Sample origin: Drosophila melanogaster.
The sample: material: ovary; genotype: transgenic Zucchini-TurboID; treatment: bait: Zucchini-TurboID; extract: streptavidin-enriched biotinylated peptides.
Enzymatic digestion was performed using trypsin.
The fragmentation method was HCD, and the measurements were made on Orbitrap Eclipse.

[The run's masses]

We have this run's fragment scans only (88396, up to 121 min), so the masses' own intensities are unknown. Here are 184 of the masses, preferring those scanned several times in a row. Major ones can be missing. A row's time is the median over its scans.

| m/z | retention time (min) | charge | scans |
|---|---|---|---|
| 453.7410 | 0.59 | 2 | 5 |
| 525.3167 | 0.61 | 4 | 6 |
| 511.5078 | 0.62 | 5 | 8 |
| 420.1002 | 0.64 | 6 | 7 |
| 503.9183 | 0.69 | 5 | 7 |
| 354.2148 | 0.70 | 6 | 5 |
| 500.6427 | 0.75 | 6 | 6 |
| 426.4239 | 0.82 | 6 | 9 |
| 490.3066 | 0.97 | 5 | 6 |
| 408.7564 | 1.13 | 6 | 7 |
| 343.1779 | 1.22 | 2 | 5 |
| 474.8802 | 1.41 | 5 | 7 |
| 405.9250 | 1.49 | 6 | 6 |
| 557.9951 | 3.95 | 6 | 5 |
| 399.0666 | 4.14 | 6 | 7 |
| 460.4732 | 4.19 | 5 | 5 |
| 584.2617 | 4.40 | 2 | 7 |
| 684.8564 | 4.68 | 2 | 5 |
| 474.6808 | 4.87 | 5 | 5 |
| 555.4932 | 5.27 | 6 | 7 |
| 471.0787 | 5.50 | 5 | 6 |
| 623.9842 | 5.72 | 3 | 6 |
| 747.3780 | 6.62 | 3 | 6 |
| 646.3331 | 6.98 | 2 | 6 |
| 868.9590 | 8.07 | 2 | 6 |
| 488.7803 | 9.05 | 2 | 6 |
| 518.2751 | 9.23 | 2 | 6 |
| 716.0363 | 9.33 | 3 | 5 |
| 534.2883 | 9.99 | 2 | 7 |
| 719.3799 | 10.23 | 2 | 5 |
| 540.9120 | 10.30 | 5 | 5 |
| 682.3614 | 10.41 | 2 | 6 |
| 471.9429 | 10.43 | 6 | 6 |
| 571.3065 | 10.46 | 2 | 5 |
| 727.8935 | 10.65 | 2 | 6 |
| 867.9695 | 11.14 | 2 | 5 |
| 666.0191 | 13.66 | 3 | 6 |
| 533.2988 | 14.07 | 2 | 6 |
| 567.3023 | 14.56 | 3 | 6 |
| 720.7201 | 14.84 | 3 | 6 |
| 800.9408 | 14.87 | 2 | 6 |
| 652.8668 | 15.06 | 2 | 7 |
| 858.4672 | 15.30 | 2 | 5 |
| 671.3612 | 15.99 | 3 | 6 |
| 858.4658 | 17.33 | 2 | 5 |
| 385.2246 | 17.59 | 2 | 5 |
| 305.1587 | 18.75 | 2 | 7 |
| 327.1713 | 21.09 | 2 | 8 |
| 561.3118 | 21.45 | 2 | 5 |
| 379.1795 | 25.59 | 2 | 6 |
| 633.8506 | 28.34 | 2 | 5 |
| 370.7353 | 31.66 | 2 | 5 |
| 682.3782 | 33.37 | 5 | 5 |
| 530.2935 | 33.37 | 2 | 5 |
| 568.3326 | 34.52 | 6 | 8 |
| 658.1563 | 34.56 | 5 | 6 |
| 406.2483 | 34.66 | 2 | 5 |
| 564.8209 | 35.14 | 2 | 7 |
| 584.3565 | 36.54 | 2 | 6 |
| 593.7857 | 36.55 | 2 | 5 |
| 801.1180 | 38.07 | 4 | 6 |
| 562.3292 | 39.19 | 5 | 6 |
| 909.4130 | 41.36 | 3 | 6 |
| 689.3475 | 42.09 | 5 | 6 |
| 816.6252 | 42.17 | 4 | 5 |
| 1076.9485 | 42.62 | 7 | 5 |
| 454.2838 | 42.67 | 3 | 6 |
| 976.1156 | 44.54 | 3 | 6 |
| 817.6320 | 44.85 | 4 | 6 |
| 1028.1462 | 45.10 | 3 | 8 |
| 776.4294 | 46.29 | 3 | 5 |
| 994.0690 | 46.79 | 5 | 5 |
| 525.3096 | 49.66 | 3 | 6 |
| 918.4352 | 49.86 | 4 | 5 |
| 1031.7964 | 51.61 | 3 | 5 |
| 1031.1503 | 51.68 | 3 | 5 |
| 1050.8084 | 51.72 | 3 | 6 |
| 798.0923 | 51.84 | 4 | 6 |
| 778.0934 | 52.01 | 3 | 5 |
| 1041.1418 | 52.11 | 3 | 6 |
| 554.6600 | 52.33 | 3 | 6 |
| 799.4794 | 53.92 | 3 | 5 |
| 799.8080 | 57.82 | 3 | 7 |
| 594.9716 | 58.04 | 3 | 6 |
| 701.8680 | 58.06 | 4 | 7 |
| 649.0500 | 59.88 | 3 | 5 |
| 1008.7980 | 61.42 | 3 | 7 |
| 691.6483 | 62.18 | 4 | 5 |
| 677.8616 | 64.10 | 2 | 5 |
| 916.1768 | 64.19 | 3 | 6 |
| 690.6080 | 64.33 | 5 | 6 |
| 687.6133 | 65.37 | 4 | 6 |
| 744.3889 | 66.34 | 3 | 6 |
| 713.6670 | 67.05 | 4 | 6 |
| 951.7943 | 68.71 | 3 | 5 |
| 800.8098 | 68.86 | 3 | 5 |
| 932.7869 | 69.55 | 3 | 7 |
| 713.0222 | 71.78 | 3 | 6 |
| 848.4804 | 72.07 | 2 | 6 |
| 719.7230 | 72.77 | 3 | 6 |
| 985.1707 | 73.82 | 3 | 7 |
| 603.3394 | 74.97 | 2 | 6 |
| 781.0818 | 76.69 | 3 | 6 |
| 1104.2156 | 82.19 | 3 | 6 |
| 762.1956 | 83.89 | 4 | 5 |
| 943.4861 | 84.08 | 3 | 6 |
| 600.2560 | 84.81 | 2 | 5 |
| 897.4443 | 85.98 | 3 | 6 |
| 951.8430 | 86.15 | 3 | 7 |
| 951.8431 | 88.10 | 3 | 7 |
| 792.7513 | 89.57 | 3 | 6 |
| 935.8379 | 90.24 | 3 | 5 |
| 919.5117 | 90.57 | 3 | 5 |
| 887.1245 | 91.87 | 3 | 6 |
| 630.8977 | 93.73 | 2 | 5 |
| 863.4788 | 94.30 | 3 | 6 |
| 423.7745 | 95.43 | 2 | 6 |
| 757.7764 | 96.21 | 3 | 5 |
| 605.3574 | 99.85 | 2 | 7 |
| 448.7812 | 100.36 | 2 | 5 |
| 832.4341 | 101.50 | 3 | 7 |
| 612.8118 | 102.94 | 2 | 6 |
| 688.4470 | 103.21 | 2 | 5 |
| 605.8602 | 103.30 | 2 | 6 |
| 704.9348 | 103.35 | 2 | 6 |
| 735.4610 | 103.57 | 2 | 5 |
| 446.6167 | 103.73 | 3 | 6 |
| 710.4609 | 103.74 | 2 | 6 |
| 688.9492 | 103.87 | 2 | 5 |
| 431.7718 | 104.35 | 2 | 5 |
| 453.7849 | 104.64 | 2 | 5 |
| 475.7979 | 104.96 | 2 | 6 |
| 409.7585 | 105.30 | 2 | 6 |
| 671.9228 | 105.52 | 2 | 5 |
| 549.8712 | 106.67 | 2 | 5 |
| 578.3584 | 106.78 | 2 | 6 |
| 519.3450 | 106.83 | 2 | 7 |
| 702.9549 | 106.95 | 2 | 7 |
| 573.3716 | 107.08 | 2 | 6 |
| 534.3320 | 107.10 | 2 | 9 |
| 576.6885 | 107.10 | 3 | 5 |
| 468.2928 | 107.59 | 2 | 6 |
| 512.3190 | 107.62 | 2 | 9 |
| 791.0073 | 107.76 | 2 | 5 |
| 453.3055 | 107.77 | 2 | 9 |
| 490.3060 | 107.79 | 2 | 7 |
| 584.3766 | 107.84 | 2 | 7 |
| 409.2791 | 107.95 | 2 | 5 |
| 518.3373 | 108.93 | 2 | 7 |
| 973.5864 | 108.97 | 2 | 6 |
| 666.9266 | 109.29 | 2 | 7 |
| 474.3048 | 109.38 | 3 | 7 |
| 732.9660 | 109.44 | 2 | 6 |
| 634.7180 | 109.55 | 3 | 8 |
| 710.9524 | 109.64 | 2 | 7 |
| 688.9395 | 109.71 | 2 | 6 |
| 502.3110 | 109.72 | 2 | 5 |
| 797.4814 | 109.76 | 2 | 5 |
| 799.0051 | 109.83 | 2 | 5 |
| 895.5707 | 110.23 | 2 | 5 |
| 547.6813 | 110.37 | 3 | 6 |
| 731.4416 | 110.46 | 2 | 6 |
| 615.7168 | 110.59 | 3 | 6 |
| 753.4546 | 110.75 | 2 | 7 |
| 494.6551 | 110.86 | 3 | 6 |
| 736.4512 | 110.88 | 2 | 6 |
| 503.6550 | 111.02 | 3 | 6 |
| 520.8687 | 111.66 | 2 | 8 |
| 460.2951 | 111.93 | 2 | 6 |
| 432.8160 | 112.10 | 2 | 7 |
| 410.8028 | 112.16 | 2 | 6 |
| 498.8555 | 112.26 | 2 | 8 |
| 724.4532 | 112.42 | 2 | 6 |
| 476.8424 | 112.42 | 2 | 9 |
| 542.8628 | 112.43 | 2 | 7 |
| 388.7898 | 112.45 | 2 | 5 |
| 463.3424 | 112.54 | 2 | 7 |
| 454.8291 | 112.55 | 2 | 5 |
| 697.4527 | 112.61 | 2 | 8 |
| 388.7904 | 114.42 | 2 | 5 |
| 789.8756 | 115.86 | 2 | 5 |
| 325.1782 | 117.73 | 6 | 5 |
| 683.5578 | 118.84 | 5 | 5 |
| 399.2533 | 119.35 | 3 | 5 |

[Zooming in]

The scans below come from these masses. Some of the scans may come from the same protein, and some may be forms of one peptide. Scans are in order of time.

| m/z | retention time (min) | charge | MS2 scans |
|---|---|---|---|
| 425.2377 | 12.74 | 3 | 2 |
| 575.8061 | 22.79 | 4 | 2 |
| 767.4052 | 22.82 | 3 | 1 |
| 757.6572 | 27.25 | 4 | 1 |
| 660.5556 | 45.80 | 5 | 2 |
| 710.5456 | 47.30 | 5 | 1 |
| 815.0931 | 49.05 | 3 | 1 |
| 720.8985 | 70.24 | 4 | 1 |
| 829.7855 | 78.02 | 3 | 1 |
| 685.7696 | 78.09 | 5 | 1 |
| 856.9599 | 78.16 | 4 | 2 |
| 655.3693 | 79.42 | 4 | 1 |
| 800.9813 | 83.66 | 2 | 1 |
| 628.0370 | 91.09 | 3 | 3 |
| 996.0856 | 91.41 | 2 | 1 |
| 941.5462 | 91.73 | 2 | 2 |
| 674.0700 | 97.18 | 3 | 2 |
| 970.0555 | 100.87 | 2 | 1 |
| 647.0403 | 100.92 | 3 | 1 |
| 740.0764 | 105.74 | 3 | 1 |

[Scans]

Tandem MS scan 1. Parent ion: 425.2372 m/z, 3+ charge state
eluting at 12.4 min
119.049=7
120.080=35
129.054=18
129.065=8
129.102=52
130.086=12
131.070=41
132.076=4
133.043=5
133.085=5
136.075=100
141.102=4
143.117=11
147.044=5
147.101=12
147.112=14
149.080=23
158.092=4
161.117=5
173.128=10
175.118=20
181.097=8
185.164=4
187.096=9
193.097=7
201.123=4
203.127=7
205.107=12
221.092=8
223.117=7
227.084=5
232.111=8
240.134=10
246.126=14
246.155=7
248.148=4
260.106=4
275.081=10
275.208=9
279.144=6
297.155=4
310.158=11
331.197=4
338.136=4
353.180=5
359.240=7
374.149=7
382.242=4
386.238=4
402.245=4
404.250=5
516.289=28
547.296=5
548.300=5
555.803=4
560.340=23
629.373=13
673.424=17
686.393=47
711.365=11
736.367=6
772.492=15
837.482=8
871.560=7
Leading candidate: GANC[Carbamidomethyl]VVLGVEKK [probable]
From: Proteasome subunit alpha type-7-1 (Prosalpha4, P22769)
Fragment annotation: 129.065: b2, 129.102: y1-H2O, 130.086: y1-NH3, 133.043: imm. C(cam), 147.112: y1, 275.208: y2, 386.238: y3-H2O, 404.250: y3, 560.340: y5, 673.424: y6, 772.492: y7, 871.560: y8

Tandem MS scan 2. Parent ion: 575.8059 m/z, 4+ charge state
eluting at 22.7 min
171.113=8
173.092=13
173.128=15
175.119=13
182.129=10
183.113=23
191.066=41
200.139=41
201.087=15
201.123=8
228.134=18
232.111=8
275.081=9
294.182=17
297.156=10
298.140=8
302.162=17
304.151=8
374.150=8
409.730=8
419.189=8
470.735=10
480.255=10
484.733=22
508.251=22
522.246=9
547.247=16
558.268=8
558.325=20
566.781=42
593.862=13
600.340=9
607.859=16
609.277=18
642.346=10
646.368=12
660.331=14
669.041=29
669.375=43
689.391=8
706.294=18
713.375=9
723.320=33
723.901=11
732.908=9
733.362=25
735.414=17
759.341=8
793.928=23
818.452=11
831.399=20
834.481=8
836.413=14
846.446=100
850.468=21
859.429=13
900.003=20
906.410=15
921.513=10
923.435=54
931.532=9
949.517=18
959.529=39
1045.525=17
Leading candidate: GANC[Carbamidomethyl]VVLGVEKKSVAQLQEDR [probable]
From: Proteasome subunit alpha type-7-1 (Prosalpha4, P22769)
Fragment annotation: 175.119: y1, 419.189: y3, 547.247: y4, 600.340: y16³⁺, 660.331: y5, 793.928: y14²⁺, 850.468: y15²⁺, 859.429: y7, 900.003: y16²⁺, 1045.525: y9

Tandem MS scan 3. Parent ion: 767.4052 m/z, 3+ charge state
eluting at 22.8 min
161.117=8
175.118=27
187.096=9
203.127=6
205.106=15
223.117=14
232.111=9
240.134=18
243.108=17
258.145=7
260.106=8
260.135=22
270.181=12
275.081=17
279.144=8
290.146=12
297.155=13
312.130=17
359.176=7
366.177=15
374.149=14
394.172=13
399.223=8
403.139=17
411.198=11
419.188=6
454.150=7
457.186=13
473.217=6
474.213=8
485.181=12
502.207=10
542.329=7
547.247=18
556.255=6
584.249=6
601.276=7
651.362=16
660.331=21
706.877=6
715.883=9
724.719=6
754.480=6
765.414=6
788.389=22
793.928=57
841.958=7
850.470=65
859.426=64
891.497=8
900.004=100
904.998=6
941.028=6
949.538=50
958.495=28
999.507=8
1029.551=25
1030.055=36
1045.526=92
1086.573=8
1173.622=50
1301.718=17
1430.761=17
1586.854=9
The same neutral mass as scan 2, in a different charge state and at about the same time. Recurring here: that scan's y3, y4, y5, y7, y9, y14²⁺, y15²⁺ and y16²⁺.
Leading candidate: GANC[Carbamidomethyl]VVLGVEKKSVAQLQEDR [secure]
From: Proteasome subunit alpha type-7-1 (Prosalpha4, P22769)
Fragment annotation: 175.118: y1, 232.111: C[Carbamidomethyl]V-CO internal, 240.134: EK-H2O internal, 243.108: b3, 258.145: EK internal, 260.106: C[Carbamidomethyl]V internal, 270.181: VLG internal, 275.081: NC[Carbamidomethyl] internal, 290.146: y2, 359.176: C[Carbamidomethyl]VV internal, 374.149: NC[Carbamidomethyl]V internal, 399.223: LGVE internal, 403.139: b4, 419.188: y3, 473.217: NC[Carbamidomethyl]VV internal, 474.213: a5, 485.181: b5-NH3, 502.207: b5, 547.247: y4, 584.249: b6-NH3, 601.276: b6, 651.362: y11²⁺, 660.331: y5, 706.877: y12-H2O²⁺, 715.883: y12²⁺, 724.719: y19³⁺, 765.414: y13²⁺, 788.389: y6, 793.928: y14²⁺, 841.958: y15-NH3²⁺, 850.470: y15²⁺, 859.426: y7, 891.497: y16-NH3²⁺, 900.004: y16²⁺, 941.028: y17-NH3²⁺, 949.538: y17²⁺, 958.495: y8, 1029.551: y18²⁺, 1030.055: y18²⁺ M+1, 1045.526: y9, 1086.573: y19²⁺, 1173.622: y10, 1301.718: y11, 1430.761: y12, 1586.854: y14

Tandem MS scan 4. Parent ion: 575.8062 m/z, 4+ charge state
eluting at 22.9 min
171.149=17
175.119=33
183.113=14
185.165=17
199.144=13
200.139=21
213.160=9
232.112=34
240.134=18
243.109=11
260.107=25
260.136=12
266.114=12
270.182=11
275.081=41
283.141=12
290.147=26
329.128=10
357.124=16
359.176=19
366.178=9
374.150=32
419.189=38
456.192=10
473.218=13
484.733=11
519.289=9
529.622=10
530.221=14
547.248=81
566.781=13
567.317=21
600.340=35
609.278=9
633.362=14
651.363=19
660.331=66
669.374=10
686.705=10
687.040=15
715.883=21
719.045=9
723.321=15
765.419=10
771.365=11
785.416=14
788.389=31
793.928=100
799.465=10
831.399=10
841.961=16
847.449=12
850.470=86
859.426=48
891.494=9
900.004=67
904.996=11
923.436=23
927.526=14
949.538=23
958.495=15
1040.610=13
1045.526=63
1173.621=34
The same precursor as scan 2 and at about the same time. Recurring here: that scan's y4, y5, y7, y9, y14²⁺, y15²⁺, y16²⁺ and y16³⁺.
Leading candidate: GANC[Carbamidomethyl]VVLGVEKKSVAQLQEDR [secure]
From: Proteasome subunit alpha type-7-1 (Prosalpha4, P22769)
Fragment annotation: 171.149: VV-CO internal, 175.119: y1, 185.165: VL-CO internal, 199.144: VV internal, 213.160: VL internal, 232.112: C[Carbamidomethyl]V-CO internal, 243.109: b3, 260.107: C[Carbamidomethyl]V internal, 270.182: VLG internal, 275.081: NC[Carbamidomethyl] internal, 290.147: y2, 359.176: C[Carbamidomethyl]VV internal, 374.150: NC[Carbamidomethyl]V internal, 419.189: y3, 473.218: NC[Carbamidomethyl]VV internal, 529.622: y14³⁺, 530.221: y4-NH3, 547.248: y4, 567.317: y15³⁺, 600.340: y16³⁺, 633.362: y17³⁺, 651.363: y11²⁺, 660.331: y5, 686.705: y18³⁺, 687.040: y18³⁺ M+1, 715.883: y12²⁺, 765.419: y13²⁺, 771.365: y6-NH3, 785.416: y14-NH3²⁺, 788.389: y6, 793.928: y14²⁺, 841.961: y15-NH3²⁺, 850.470: y15²⁺, 859.426: y7, 891.494: y16-NH3²⁺, 900.004: y16²⁺, 949.538: y17²⁺, 958.495: y8, 1045.526: y9, 1173.621: y10

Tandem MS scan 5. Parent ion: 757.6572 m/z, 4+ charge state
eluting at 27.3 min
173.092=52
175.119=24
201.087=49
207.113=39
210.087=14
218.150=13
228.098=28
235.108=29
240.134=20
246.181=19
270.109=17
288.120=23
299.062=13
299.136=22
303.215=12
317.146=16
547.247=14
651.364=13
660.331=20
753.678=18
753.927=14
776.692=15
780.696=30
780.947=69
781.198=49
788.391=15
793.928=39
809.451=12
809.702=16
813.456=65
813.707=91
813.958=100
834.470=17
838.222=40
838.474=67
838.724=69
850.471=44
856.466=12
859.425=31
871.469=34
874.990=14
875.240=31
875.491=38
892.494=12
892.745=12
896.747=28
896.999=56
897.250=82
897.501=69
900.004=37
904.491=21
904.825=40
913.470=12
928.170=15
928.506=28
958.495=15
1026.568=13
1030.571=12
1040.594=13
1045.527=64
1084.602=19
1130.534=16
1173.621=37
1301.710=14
Against scan 4, this peptide measures about 727.40 Da heavier. Recurring here: scan 4's y7, y8, y9, y10, y11²⁺, y14²⁺, y15²⁺ and y16²⁺.
Leading candidate: GSTAVGVRGANC[Carbamidomethyl]VVLGVEKKSVAQLQEDR [secure]
From: Proteasome subunit alpha type-7-1 (Prosalpha4, P22769)
Fragment annotation: 175.119: y1, 228.098: b3-H2O, 299.136: b4-H2O, 317.146: b4, 547.247: y4, 651.364: y11²⁺, 660.331: y5, 788.391: y6, 793.928: y14²⁺, 850.471: y15²⁺, 856.466: b10, 859.425: y7, 871.469: y24³⁺, 900.004: y16²⁺, 904.491: y25³⁺, 904.825: y25³⁺ M+1, 928.170: y26³⁺, 928.506: y26³⁺ M+1, 958.495: y8, 1045.527: y9, 1130.534: b12, 1173.621: y10, 1301.710: y11

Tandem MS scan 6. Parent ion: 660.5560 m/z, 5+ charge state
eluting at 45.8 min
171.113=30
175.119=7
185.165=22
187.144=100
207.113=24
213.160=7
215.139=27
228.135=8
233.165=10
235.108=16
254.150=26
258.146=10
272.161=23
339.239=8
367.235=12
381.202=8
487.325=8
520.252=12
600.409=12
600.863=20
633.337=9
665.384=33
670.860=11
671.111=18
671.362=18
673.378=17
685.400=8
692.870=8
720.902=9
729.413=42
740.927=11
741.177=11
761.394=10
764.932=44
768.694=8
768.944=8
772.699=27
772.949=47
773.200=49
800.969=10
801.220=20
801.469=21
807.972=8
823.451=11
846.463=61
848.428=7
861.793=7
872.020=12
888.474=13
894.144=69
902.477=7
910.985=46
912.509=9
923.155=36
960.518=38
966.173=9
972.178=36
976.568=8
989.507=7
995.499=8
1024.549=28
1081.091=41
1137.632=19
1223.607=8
Leading candidate: AVTIFSPDGHLLQVEYAQEAVRKGSTAVGVR [secure]
From: Proteasome subunit alpha type-7-1 (Prosalpha4, P22769)
Fragment annotation: 171.113: b2, 175.119: y1, 187.144: TI-CO internal, 207.113: FS-CO internal, 215.139: TI internal, 228.135: QV internal, 235.108: FS internal, 254.150: b3-H2O, 272.161: b3, 367.235: b4-H2O, 520.252: PDGHL internal, 600.863: y12²⁺, 633.337: PDGHLL internal, 665.384: y13²⁺, 720.902: y14-NH3²⁺, 729.413: y14²⁺, 764.932: y15²⁺, 823.451: y23³⁺, 846.463: y16²⁺, 861.793: y24³⁺, 894.144: y25³⁺, 902.477: y17-NH3²⁺, 910.985: y17²⁺, 923.155: y26³⁺, 960.518: y18²⁺, 972.178: y27³⁺, 1024.549: y19²⁺, 1081.091: y20²⁺, 1137.632: y21²⁺

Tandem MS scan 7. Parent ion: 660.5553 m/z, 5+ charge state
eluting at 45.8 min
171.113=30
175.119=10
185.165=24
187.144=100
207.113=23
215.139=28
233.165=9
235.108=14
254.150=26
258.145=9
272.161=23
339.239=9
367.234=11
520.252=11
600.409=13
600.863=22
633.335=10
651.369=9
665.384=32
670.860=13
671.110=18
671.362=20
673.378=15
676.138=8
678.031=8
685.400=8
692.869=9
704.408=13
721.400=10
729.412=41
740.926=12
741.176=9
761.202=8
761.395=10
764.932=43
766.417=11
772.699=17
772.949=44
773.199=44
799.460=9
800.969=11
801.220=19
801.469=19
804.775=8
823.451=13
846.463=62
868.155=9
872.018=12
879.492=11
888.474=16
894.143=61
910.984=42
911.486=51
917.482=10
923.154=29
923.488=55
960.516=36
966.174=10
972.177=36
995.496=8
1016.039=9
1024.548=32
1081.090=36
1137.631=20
Same precursor as scan 6 and at about the same time. Recurring here: that scan's y18²⁺, y19²⁺, y20²⁺, y21²⁺, y23³⁺, y25³⁺, y26³⁺ and y27³⁺.
Leading candidate: AVTIFSPDGHLLQVEYAQEAVRKGSTAVGVR [secure]
From: Proteasome subunit alpha type-7-1 (Prosalpha4, P22769)
Fragment annotation: 171.113: b2, 175.119: y1, 187.144: TI-CO internal, 207.113: FS-CO internal, 215.139: TI internal, 235.108: FS internal, 254.150: b3-H2O, 272.161: b3, 367.234: b4-H2O, 520.252: PDGHL internal, 600.863: y12²⁺, 633.335: PDGHLL internal, 665.384: y13²⁺, 729.412: y14²⁺, 764.932: y15²⁺, 823.451: y23³⁺, 846.463: y16²⁺, 894.143: y25³⁺, 910.984: y17²⁺, 911.486: y17²⁺ M+1, 923.154: y26³⁺, 923.488: y26³⁺ M+1, 960.516: y18²⁺, 972.177: y27³⁺, 1016.039: y19-NH3²⁺, 1024.548: y19²⁺, 1081.090: y20²⁺, 1137.631: y21²⁺

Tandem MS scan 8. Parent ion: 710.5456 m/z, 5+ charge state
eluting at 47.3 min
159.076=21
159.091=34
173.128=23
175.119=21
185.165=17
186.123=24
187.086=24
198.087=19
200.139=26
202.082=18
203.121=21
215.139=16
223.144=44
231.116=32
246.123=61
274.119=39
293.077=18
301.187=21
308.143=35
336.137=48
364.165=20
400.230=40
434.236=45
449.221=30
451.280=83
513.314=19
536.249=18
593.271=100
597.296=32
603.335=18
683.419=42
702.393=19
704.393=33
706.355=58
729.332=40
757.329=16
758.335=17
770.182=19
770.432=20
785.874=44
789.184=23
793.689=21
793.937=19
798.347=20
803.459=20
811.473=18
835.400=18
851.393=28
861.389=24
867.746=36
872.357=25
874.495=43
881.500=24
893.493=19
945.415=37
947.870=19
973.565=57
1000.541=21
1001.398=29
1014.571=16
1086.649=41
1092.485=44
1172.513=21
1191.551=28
Leading candidate: unknown
Some peaks fit a peptide that may have been co-isolated: GTGIVSAPVPKKLLTMAGIEDC[Carbamidomethyl]YTSAR/4 at m/z 709.62, with 159.076: b2, 175.119: y1, 434.236: y4, 597.296: y5, 757.329: y6, 872.357: y7, 1001.398: y8

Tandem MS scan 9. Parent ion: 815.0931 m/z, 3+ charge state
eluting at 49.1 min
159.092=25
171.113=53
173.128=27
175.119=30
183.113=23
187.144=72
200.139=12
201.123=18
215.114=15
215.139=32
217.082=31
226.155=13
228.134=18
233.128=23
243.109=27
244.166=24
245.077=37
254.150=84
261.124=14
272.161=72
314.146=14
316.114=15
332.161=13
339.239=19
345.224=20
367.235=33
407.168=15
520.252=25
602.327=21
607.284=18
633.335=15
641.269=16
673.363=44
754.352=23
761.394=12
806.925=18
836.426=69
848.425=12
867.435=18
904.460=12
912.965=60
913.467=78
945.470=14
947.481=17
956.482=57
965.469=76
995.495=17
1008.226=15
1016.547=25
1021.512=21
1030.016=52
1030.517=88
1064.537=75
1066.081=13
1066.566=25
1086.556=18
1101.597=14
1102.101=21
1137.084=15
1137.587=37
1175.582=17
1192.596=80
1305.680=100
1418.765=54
Against scan 7, this peptide measures about 855.48 Da lighter. Shared peaks include scan 7's b2, b3 and y1.
Leading candidate: AVTIFSPDGHLLQVEYAQEAVR [secure]
From: Proteasome subunit alpha type-7-1 (Prosalpha4, P22769)
Fragment annotation: 171.113: b2, 173.128: VT-CO internal, 175.119: y1, 183.113: VT-H2O internal, 187.144: TI-CO internal, 200.139: QV-CO internal, 201.123: VT internal, 215.139: TI internal, 228.134: QV internal, 244.166: a3, 254.150: b3-H2O, 272.161: b3, 332.161: FSP internal, 345.224: y3, 367.235: b4-H2O, 407.168: PDGH internal, 520.252: PDGHL internal, 602.327: y5, 633.335: PDGHLL internal, 673.363: y6, 806.925: y14²⁺, 836.426: y7, 904.460: y16-NH3²⁺, 912.965: y16²⁺, 913.467: y16²⁺ M+1, 947.481: y17-H2O²⁺, 956.482: y17²⁺, 965.469: y8, 1021.512: y18-NH3²⁺, 1030.016: y18²⁺, 1030.517: y18²⁺ M+1, 1064.537: y9, 1086.556: y19²⁺, 1137.084: y20²⁺, 1137.587: y20²⁺ M+1, 1192.596: y10, 1305.680: y11, 1418.765: y12

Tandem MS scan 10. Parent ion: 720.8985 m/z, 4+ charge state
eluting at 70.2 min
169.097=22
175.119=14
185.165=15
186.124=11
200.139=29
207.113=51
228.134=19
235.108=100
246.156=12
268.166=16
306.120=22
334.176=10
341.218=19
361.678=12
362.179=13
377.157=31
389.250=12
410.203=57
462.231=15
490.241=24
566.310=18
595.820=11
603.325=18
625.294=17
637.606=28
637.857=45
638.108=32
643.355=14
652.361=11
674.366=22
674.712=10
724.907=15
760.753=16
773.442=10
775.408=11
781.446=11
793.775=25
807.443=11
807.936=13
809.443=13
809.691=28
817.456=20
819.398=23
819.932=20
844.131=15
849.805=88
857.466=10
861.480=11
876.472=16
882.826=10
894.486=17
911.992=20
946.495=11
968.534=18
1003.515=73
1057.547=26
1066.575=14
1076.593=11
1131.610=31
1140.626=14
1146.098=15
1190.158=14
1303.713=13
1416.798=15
Leading candidate: YAVPAVQGFFRSISLIKGNSLQDTLR [probable]
From: Serine/threonine-protein kinase mTor (mTor, Q9VK45)
Fragment annotation: 175.119: y1, 186.124: y3-H2O²⁺, 207.113: a2, 235.108: b2, 268.166: AVP internal, 334.176: b3, 389.250: y3, 566.310: y10²⁺, 637.606: y23⁴⁺, 637.857: y23⁴⁺ M+1, 638.108: y23⁴⁺ M+2, 760.753: y20³⁺, 793.775: y21³⁺, 817.456: y22³⁺, 849.805: y23³⁺, 882.826: y24³⁺, 946.495: y8, 1003.515: y9, 1076.593: y19²⁺, 1131.610: y10, 1140.626: y20²⁺, 1190.158: y21²⁺

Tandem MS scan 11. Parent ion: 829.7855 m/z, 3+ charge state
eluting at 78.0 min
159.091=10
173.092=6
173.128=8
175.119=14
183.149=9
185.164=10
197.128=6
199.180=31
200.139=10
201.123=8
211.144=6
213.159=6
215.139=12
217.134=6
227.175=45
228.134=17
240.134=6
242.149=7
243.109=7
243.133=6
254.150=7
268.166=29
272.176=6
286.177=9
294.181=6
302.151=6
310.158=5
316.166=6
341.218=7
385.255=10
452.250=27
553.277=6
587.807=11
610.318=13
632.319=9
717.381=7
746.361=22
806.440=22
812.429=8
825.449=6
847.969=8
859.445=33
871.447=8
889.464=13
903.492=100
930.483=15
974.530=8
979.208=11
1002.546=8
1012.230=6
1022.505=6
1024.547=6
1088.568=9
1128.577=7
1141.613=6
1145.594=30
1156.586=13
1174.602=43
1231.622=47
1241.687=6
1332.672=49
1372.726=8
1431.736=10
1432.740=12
Leading candidate: ATLLFDVELINIGNAPPTTNVFK [secure]
From: peptidylprolyl isomerase (Fkbp14, Q9XZ54)
Fragment annotation: 173.092: b2, 197.128: y3²⁺, 243.109: GNA internal, 254.150: y4²⁺, 268.166: b3-H2O, 286.177: b3, 294.181: y2, 341.218: LIN internal, 452.250: y8²⁺, 610.318: PPTTNV internal, 806.440: y7, 871.447: b8-H2O, 889.464: b8, 903.492: y8, 974.530: y9, 1002.546: b9, 1088.568: y10, 1128.577: y11-NH3, 1145.594: y11, 1372.726: y13

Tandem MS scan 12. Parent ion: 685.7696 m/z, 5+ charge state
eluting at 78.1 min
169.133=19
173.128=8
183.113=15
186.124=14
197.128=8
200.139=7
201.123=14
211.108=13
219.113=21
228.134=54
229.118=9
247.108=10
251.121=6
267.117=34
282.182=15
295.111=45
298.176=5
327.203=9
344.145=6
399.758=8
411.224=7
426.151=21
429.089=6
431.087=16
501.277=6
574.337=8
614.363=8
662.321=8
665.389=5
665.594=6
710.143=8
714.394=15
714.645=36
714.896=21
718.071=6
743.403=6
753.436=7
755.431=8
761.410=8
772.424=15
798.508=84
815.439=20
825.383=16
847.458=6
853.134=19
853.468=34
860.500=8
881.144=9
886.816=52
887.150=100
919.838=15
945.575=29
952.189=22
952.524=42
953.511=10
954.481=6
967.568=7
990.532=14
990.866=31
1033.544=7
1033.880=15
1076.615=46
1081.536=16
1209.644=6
Leading candidate: LNVEDPVTLEYITRFIAQLKQKYTQSNGR [secure]
From: Proteasome subunit alpha type-7-1 (Prosalpha4, P22769)
Fragment annotation: 200.139: a2, 211.108: b2-NH3, 228.134: b2, 298.176: PVT internal, 327.203: b3, 344.145: VED internal, 662.321: y6, 718.071: y18³⁺, 761.410: y13²⁺, 772.424: y19³⁺, 815.439: y20³⁺, 825.383: y7, 853.134: y21³⁺, 853.468: y21³⁺ M+1, 886.816: y22³⁺, 887.150: y22³⁺ M+1, 919.838: y23³⁺, 952.189: y24³⁺, 952.524: y24³⁺ M+1, 990.532: y25³⁺, 990.866: y25³⁺ M+1, 1033.544: y26³⁺, 1033.880: y26³⁺ M+1, 1081.536: y9, 1209.644: y10

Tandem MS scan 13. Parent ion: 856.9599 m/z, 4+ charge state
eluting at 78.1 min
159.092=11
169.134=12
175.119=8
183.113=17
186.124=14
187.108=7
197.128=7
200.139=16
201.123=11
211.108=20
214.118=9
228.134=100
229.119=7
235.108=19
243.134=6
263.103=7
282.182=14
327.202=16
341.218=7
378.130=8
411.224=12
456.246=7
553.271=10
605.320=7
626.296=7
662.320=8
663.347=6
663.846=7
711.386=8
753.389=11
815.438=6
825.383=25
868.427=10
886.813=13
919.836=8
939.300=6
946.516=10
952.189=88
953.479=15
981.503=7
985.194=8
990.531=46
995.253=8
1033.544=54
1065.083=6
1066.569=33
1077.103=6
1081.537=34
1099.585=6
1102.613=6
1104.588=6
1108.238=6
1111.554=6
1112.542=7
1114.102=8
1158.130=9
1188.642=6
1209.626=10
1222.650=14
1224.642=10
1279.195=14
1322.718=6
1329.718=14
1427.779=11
The same neutral mass as scan 12, in a different charge state and at about the same time. The peaks in common include scan 12's y9, y10, y20³⁺, y22³⁺, y23³⁺, y24³⁺, y25³⁺ and y26³⁺.
Leading candidate: LNVEDPVTLEYITRFIAQLKQKYTQSNGR [secure]
From: Proteasome subunit alpha type-7-1 (Prosalpha4, P22769)
Fragment annotation: 169.134: PV-CO internal, 175.119: y1, 183.113: VT-H2O internal, 186.124: NV-CO internal, 197.128: PV internal, 200.139: a2, 201.123: VT internal, 211.108: b2-NH3, 214.118: NV internal, 228.134: b2, 229.119: VE internal, 243.134: LE internal, 327.202: b3, 456.246: b4, 605.320: y10²⁺, 662.320: y6, 815.438: y20³⁺, 825.383: y7, 886.813: y22³⁺, 919.836: y23³⁺, 952.189: y24³⁺, 953.479: y8, 990.531: y25³⁺, 1033.544: y26³⁺, 1066.569: y27³⁺, 1081.537: y9, 1099.585: b19-H2O²⁺, 1104.588: y28³⁺, 1158.130: y19²⁺, 1209.626: y10, 1222.650: y20²⁺, 1279.195: y21²⁺, 1322.718: y11, 1329.718: y22²⁺, 1427.779: y24²⁺

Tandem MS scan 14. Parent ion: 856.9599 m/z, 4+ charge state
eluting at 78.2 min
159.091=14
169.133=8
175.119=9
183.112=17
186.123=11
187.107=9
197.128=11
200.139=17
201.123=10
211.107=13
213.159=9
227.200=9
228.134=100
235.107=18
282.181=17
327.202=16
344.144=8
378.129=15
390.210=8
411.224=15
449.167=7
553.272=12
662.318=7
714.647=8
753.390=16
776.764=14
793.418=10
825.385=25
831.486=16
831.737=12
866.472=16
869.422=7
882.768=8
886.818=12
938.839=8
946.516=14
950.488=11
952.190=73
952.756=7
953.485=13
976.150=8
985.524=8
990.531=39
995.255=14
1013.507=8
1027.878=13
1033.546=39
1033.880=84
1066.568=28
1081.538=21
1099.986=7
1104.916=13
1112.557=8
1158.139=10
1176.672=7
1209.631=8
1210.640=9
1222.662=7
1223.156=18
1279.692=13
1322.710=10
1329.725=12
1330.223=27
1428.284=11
The same precursor as scan 13 and at about the same time. The peaks in common include that scan's y19²⁺, y20²⁺, y22²⁺, y22³⁺, y24³⁺, y25³⁺, y26³⁺ and y27³⁺.
Leading candidate: LNVEDPVTLEYITRFIAQLKQKYTQSNGR [secure]
From: Proteasome subunit alpha type-7-1 (Prosalpha4, P22769)
Fragment annotation: 169.133: PV-CO internal, 175.119: y1, 183.112: VT-H2O internal, 197.128: PV internal, 200.139: a2, 201.123: VT internal, 211.107: b2-NH3, 228.134: b2, 327.202: b3, 344.144: VED internal, 662.318: y6, 825.385: y7, 886.818: y22³⁺, 952.190: y24³⁺, 953.485: y8, 990.531: y25³⁺, 1033.546: y26³⁺, 1033.880: y26³⁺ M+1, 1066.568: y27³⁺, 1081.538: y9, 1158.139: y19²⁺, 1209.631: y10, 1210.640: y10 M+1, 1222.662: y20²⁺, 1223.156: y20²⁺ M+1, 1322.710: y11, 1329.725: y22²⁺, 1330.223: y22²⁺ M+1

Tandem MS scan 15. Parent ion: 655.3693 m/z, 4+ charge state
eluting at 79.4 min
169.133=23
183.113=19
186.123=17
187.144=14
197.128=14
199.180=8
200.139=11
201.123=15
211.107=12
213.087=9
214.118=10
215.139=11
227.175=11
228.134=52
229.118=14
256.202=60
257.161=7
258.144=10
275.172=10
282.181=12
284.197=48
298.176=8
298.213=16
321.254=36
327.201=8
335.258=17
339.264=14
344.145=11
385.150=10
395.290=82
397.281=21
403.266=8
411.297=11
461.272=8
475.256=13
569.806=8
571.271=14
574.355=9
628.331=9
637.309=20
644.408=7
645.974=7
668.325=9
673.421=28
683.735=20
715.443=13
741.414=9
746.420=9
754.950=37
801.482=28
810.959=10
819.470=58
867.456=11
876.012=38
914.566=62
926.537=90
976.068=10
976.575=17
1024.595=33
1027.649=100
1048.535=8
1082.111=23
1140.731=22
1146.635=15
Against scan 13, this peptide measures about 806.36 Da lighter. The peaks in common include that scan's b2 and b3. Moved by the same mass, divided by the ion's charge: that scan's y9 to 275.172 (y2 here), y10 to 403.266 (y3 here), y19²⁺ to 754.950 (y12²⁺ here), y20²⁺ to 819.470 (y13²⁺ here), y21²⁺ to 876.012 (y14²⁺ here).
Leading candidate: LNVEDPVTLEYITRFIAQLKQK [secure]
From: Proteasome subunit alpha type-7-1 (Prosalpha4, P22769)
Fragment annotation: 200.139: a2, 211.107: b2-NH3, 228.134: b2, 257.161: y2-H2O, 258.144: y2-NH3, 275.172: y2, 298.176: PVT internal, 327.201: b3, 344.145: VED internal, 403.266: y3, 571.271: b5, 644.408: y5, 668.325: b6, 673.421: y11²⁺, 715.443: y6, 754.950: y12²⁺, 810.959: y13-NH3²⁺, 819.470: y13²⁺, 876.012: y14²⁺, 926.537: y15²⁺, 976.068: y16²⁺, 976.575: y16²⁺ M+1, 1024.595: y17²⁺, 1082.111: y18²⁺, 1146.635: y19²⁺

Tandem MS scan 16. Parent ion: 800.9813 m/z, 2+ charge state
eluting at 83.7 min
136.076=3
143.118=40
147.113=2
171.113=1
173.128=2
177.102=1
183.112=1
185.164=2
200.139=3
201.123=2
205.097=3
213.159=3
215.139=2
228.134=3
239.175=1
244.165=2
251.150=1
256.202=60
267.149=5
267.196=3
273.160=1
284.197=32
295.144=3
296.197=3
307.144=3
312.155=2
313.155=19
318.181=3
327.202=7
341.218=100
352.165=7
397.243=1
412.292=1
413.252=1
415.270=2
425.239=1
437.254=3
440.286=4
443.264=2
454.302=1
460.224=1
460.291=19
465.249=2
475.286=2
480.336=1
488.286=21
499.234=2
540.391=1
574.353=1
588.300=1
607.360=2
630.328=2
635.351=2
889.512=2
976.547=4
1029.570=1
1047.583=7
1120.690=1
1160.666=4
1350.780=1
Leading candidate: no confident match
Some peaks fit a peptide that may have been co-isolated: VINLLASAMLVAGTVK/2 at m/z 800.48, with 147.113: y1, 213.159: b2, 327.202: b3, 440.286: b4, 475.286: y5, 574.353: y6, 889.512: y9, 976.547: y10, 1047.583: y11, 1160.666: y12

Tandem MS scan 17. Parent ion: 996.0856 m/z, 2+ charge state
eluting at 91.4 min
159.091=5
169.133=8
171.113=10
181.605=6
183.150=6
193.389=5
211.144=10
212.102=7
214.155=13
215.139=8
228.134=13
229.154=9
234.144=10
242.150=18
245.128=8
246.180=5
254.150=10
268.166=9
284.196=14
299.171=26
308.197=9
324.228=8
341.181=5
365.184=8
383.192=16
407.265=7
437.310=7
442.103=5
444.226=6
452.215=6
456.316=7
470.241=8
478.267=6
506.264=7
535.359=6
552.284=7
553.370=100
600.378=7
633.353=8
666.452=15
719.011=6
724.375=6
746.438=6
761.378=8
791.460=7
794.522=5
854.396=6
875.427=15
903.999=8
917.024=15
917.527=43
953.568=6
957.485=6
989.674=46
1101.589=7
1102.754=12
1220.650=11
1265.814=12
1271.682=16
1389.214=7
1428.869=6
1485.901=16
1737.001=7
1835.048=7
Leading candidate: FGSTLGYYLPLILPPIVK [secure]
From: Serine/threonine-protein kinase mTor (mTor, Q9VK45)
Fragment annotation: 229.154: y2-NH3, 246.180: y2, 308.197: LPP internal, 324.228: LPL internal, 407.265: PPIV internal, 437.310: LPLI internal, 456.316: y4, 478.267: a5, 506.264: b5, 553.370: y5, 666.452: y6, 989.674: y9, 1102.754: y10, 1265.814: y11, 1428.869: y12, 1485.901: y13

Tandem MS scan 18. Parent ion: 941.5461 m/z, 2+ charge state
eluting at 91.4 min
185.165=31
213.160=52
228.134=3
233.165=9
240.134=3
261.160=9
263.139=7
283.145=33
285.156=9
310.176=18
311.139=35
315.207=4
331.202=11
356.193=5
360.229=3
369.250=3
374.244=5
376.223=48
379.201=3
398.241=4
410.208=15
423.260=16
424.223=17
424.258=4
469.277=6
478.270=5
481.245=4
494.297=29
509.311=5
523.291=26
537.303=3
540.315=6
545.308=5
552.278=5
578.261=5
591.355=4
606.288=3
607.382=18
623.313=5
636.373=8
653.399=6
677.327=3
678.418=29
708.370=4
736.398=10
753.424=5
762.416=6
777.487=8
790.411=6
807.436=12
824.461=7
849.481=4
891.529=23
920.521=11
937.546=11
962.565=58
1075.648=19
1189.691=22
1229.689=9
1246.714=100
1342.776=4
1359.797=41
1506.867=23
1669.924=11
Leading candidate: IVYFLGNLANVALALYK [secure]
From: ER membrane protein complex subunit 4 (EMC4, Q9VNQ3)
Fragment annotation: 185.165: a2, 213.160: b2, 228.134: NL internal, 233.165: FL-CO internal, 261.160: FL internal, 263.139: VY internal, 283.145: YF-CO internal, 285.156: LGN internal, 310.176: y2, 311.139: YF internal, 356.193: GNLA internal, 369.250: ALAL internal, 376.223: b3, 398.241: LGNL internal, 410.208: VYF internal, 423.260: y3, 424.223: YFL internal, 481.245: YFLG internal, 494.297: y4, 523.291: b4, 607.382: y5, 636.373: b5, 678.418: y6, 777.487: y7, 790.411: b7-NH3, 807.436: b7, 891.529: y8, 920.521: b8, 962.565: y9, 1075.648: y10, 1189.691: y11, 1229.689: y12-NH3, 1246.714: y12, 1342.776: y13-NH3, 1359.797: y13, 1506.867: y14, 1669.924: y15

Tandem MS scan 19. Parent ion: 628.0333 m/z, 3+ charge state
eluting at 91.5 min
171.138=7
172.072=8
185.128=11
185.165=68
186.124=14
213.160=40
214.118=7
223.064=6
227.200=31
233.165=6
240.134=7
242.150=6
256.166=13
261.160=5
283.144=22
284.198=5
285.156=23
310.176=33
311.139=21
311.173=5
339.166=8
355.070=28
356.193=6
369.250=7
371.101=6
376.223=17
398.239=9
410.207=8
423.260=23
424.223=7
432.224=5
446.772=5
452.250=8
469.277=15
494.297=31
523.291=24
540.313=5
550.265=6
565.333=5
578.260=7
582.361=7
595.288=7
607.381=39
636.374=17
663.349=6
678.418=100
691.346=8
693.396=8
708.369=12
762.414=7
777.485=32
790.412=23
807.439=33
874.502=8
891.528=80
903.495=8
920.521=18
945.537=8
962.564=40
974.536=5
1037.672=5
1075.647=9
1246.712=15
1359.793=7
Same neutral mass as scan 18, at another charge and at about the same time. The peaks in common include scan 18's y5, y6, y7, y8, y9, y10, y12 and y13.
Leading candidate: IVYFLGNLANVALALYK [secure]
From: ER membrane protein complex subunit 4 (EMC4, Q9VNQ3)
Fragment annotation: 172.072: GN internal, 185.128: LA internal, 185.165: a2, 186.124: NV-CO internal, 213.160: b2, 214.118: NV internal, 233.165: FL-CO internal, 256.166: ALA internal, 261.160: FL internal, 283.144: YF-CO internal, 284.198: VAL internal, 285.156: LGN internal, 310.176: y2, 311.139: YF internal, 356.193: GNLA internal, 369.250: ALAL internal, 376.223: b3, 398.239: LGNL internal, 410.207: VYF internal, 423.260: y3, 424.223: YFL internal, 432.224: FLGN internal, 494.297: y4, 523.291: b4, 607.381: y5, 636.374: b5, 678.418: y6, 693.396: b6, 777.485: y7, 790.412: b7-NH3, 807.439: b7, 874.502: y8-NH3, 891.528: y8, 903.495: b8-NH3, 920.521: b8, 945.537: y9-NH3, 962.564: y9, 974.536: b9-NH3, 1075.647: y10, 1246.712: y12, 1359.793: y13

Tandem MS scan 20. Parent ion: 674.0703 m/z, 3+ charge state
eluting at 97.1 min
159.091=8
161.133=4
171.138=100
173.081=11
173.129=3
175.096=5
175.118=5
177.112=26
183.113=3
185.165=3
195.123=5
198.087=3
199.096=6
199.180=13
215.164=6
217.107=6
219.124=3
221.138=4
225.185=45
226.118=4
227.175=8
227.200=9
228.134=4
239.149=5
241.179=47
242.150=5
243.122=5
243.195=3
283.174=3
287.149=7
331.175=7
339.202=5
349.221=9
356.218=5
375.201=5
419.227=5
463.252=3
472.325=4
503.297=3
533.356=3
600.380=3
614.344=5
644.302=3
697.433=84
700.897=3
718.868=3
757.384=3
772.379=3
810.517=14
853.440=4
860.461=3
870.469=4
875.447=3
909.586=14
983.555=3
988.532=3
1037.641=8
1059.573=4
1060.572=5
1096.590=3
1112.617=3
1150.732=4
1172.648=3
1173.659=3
Leading candidate: LIEINTWLQVIPQLIAR [secure]
From: Serine/threonine-protein kinase mTor (mTor, Q9VK45)
Fragment annotation: 159.091: imm. W, 175.118: y1, 199.180: a2, 227.175: b2, 339.202: IPQ internal, 349.221: y6²⁺, 356.218: b3, 472.325: y4, 600.380: y5, 697.433: y6, 810.517: y7, 853.440: b7-NH3, 870.469: b7, 909.586: y8, 983.555: b8, 1037.641: y9, 1150.732: y10

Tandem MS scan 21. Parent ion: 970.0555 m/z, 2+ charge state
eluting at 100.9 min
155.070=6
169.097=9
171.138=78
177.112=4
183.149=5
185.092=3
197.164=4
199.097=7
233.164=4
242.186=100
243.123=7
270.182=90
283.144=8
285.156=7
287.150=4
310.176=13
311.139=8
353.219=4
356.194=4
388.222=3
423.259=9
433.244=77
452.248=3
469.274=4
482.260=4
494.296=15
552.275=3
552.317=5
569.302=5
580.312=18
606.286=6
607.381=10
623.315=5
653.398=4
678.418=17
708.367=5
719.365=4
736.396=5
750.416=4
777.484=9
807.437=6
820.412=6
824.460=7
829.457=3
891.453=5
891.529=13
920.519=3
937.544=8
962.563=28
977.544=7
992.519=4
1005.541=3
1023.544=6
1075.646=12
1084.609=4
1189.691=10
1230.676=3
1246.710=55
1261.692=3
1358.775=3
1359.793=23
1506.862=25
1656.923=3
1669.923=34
Compared with scan 19, this peptide measures about 57.02 Da heavier. The peaks in common include scan 19's y5, y6, y7, y8, y9, y10, y12 and y13. Shifted by that mass: that scan's b2 to 270.182, b3 to 433.244, b4 to 580.312, b6 to 750.416, b8 to 977.544.
Leading candidate: [Carbamidomethyl]-IVYFLGNLANVALALYK [favoured]
From: ER membrane protein complex subunit 4 (EMC4, Q9VNQ3), if the peptide is right
Fragment annotation: 242.186: a2, 270.182: b2, 283.144: YF-CO internal, 285.156: LGN internal, 310.176: y2, 311.139: YF internal, 356.194: GNLA internal, 423.259: y3, 433.244: b3, 494.296: y4, 552.317: a4, 580.312: b4, 607.381: y5, 678.418: y6, 750.416: b6, 777.484: y7, 891.529: y8, 962.563: y9, 977.544: b8, 1075.646: y10, 1189.691: y11, 1246.710: y12, 1261.692: b11, 1359.793: y13, 1506.862: y14, 1669.923: y15

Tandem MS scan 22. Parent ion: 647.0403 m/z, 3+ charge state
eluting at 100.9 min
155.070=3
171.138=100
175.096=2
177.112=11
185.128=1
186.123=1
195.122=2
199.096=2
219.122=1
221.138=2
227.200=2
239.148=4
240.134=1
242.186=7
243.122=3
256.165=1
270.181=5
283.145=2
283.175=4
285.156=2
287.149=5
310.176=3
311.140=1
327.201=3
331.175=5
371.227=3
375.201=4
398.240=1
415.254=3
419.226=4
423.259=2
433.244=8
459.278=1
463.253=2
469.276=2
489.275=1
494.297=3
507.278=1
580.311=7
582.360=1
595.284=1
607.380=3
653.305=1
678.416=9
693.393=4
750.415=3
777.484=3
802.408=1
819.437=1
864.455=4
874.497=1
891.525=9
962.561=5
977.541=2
Compared with scan 19, the neutral mass is about 57.02 Da heavier. Shared peaks include that scan's y2, y3, y4, y5, y6, y7, y8 and y9. Shifted by that mass: scan 19's b2 to 270.181, b3 to 433.244, b4 to 580.311, b5 to 693.393, b6 to 750.415.
Leading candidate: [Carbamidomethyl]-IVYFLGNLANVALALYK [favoured]
From: ER membrane protein complex subunit 4 (EMC4, Q9VNQ3), if the peptide is right
Fragment annotation: 242.186: a2, 256.165: ALA internal, 270.181: b2, 285.156: LGN internal, 310.176: y2, 398.240: LGNL internal, 423.259: y3, 433.244: b3, 494.297: y4, 580.311: b4, 607.380: y5, 678.416: y6, 693.393: b5, 750.415: b6, 777.484: y7, 864.455: b7, 874.497: y8-NH3, 891.525: y8, 962.561: y9, 977.541: b8

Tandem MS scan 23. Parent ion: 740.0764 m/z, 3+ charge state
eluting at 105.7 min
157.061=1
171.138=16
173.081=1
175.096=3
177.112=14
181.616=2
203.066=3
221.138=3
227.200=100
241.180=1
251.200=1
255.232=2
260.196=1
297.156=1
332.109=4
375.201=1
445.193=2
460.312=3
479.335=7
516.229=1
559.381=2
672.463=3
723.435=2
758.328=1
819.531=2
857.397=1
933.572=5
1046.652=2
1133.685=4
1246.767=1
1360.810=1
Leading candidate: not identified
Some peaks fit a peptide that may have been co-isolated: SDELAQNVNLSINFLVSLLK/3 at m/z 739.74, with 203.066: b2, 260.196: y2, 332.109: b3, 445.193: b4, 460.312: y4, 516.229: b5, 559.381: y5, 672.463: y6, 758.328: b7, 819.531: y7, 857.397: b8, 933.572: y8, 1133.685: y10

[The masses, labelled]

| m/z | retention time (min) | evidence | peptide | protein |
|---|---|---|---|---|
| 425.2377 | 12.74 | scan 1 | GANC[Carbamidomethyl]VVLGVEKK | Prosalpha4 |
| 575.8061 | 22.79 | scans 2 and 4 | GANC[Carbamidomethyl]VVLGVEKKSVAQLQEDR | Prosalpha4 |
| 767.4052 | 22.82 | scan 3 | GANC[Carbamidomethyl]VVLGVEKKSVAQLQEDR | Prosalpha4 |
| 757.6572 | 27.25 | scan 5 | GSTAVGVRGANC[Carbamidomethyl]VVLGVEKKSVAQLQEDR | Prosalpha4 |
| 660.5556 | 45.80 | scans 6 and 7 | AVTIFSPDGHLLQVEYAQEAVRKGSTAVGVR | Prosalpha4 |
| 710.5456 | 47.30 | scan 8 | no label | - |
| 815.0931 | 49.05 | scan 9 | AVTIFSPDGHLLQVEYAQEAVR | Prosalpha4 |
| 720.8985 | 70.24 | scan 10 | YAVPAVQGFFRSISLIKGNSLQDTLR | mTor |
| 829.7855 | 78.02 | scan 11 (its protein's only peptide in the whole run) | ATLLFDVELINIGNAPPTTNVFK | Fkbp14 (rests on one peptide) |
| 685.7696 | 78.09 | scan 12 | LNVEDPVTLEYITRFIAQLKQKYTQSNGR | Prosalpha4 |
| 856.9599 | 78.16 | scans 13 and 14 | LNVEDPVTLEYITRFIAQLKQKYTQSNGR | Prosalpha4 |
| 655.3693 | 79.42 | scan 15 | LNVEDPVTLEYITRFIAQLKQK | Prosalpha4 |
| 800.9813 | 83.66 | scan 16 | no label | - |
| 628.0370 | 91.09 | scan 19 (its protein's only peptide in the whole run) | IVYFLGNLANVALALYK | EMC4 (rests on one peptide) |
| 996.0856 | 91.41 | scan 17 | FGSTLGYYLPLILPPIVK | mTor |
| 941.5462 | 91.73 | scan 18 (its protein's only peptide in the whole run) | IVYFLGNLANVALALYK | EMC4 (rests on one peptide) |
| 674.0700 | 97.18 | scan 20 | LIEINTWLQVIPQLIAR | mTor |
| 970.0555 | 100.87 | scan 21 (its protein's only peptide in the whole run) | [Carbamidomethyl]-IVYFLGNLANVALALYK (uncertain) | EMC4, if the peptide is right (rests on one peptide) |
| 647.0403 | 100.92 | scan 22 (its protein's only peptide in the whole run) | [Carbamidomethyl]-IVYFLGNLANVALALYK (uncertain) | EMC4, if the peptide is right (rests on one peptide) |
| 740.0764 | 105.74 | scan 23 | no label | - |

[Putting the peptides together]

- Scans 1, 2, 3, 4, 5, 6, 7, 9, 12, 13, 14 and 15: 7 peptides of Proteasome subunit alpha type-7-1 (Prosalpha4, P22769). These scans cover residues 8-59 and 98-126 of its 249 residues.
- Scans 10, 17 and 20: 3 peptides of Serine/threonine-protein kinase mTor (mTor, Q9VK45). These scans cover residues 1077-1094, 1801-1826 and 1850-1866 of its 2470 residues.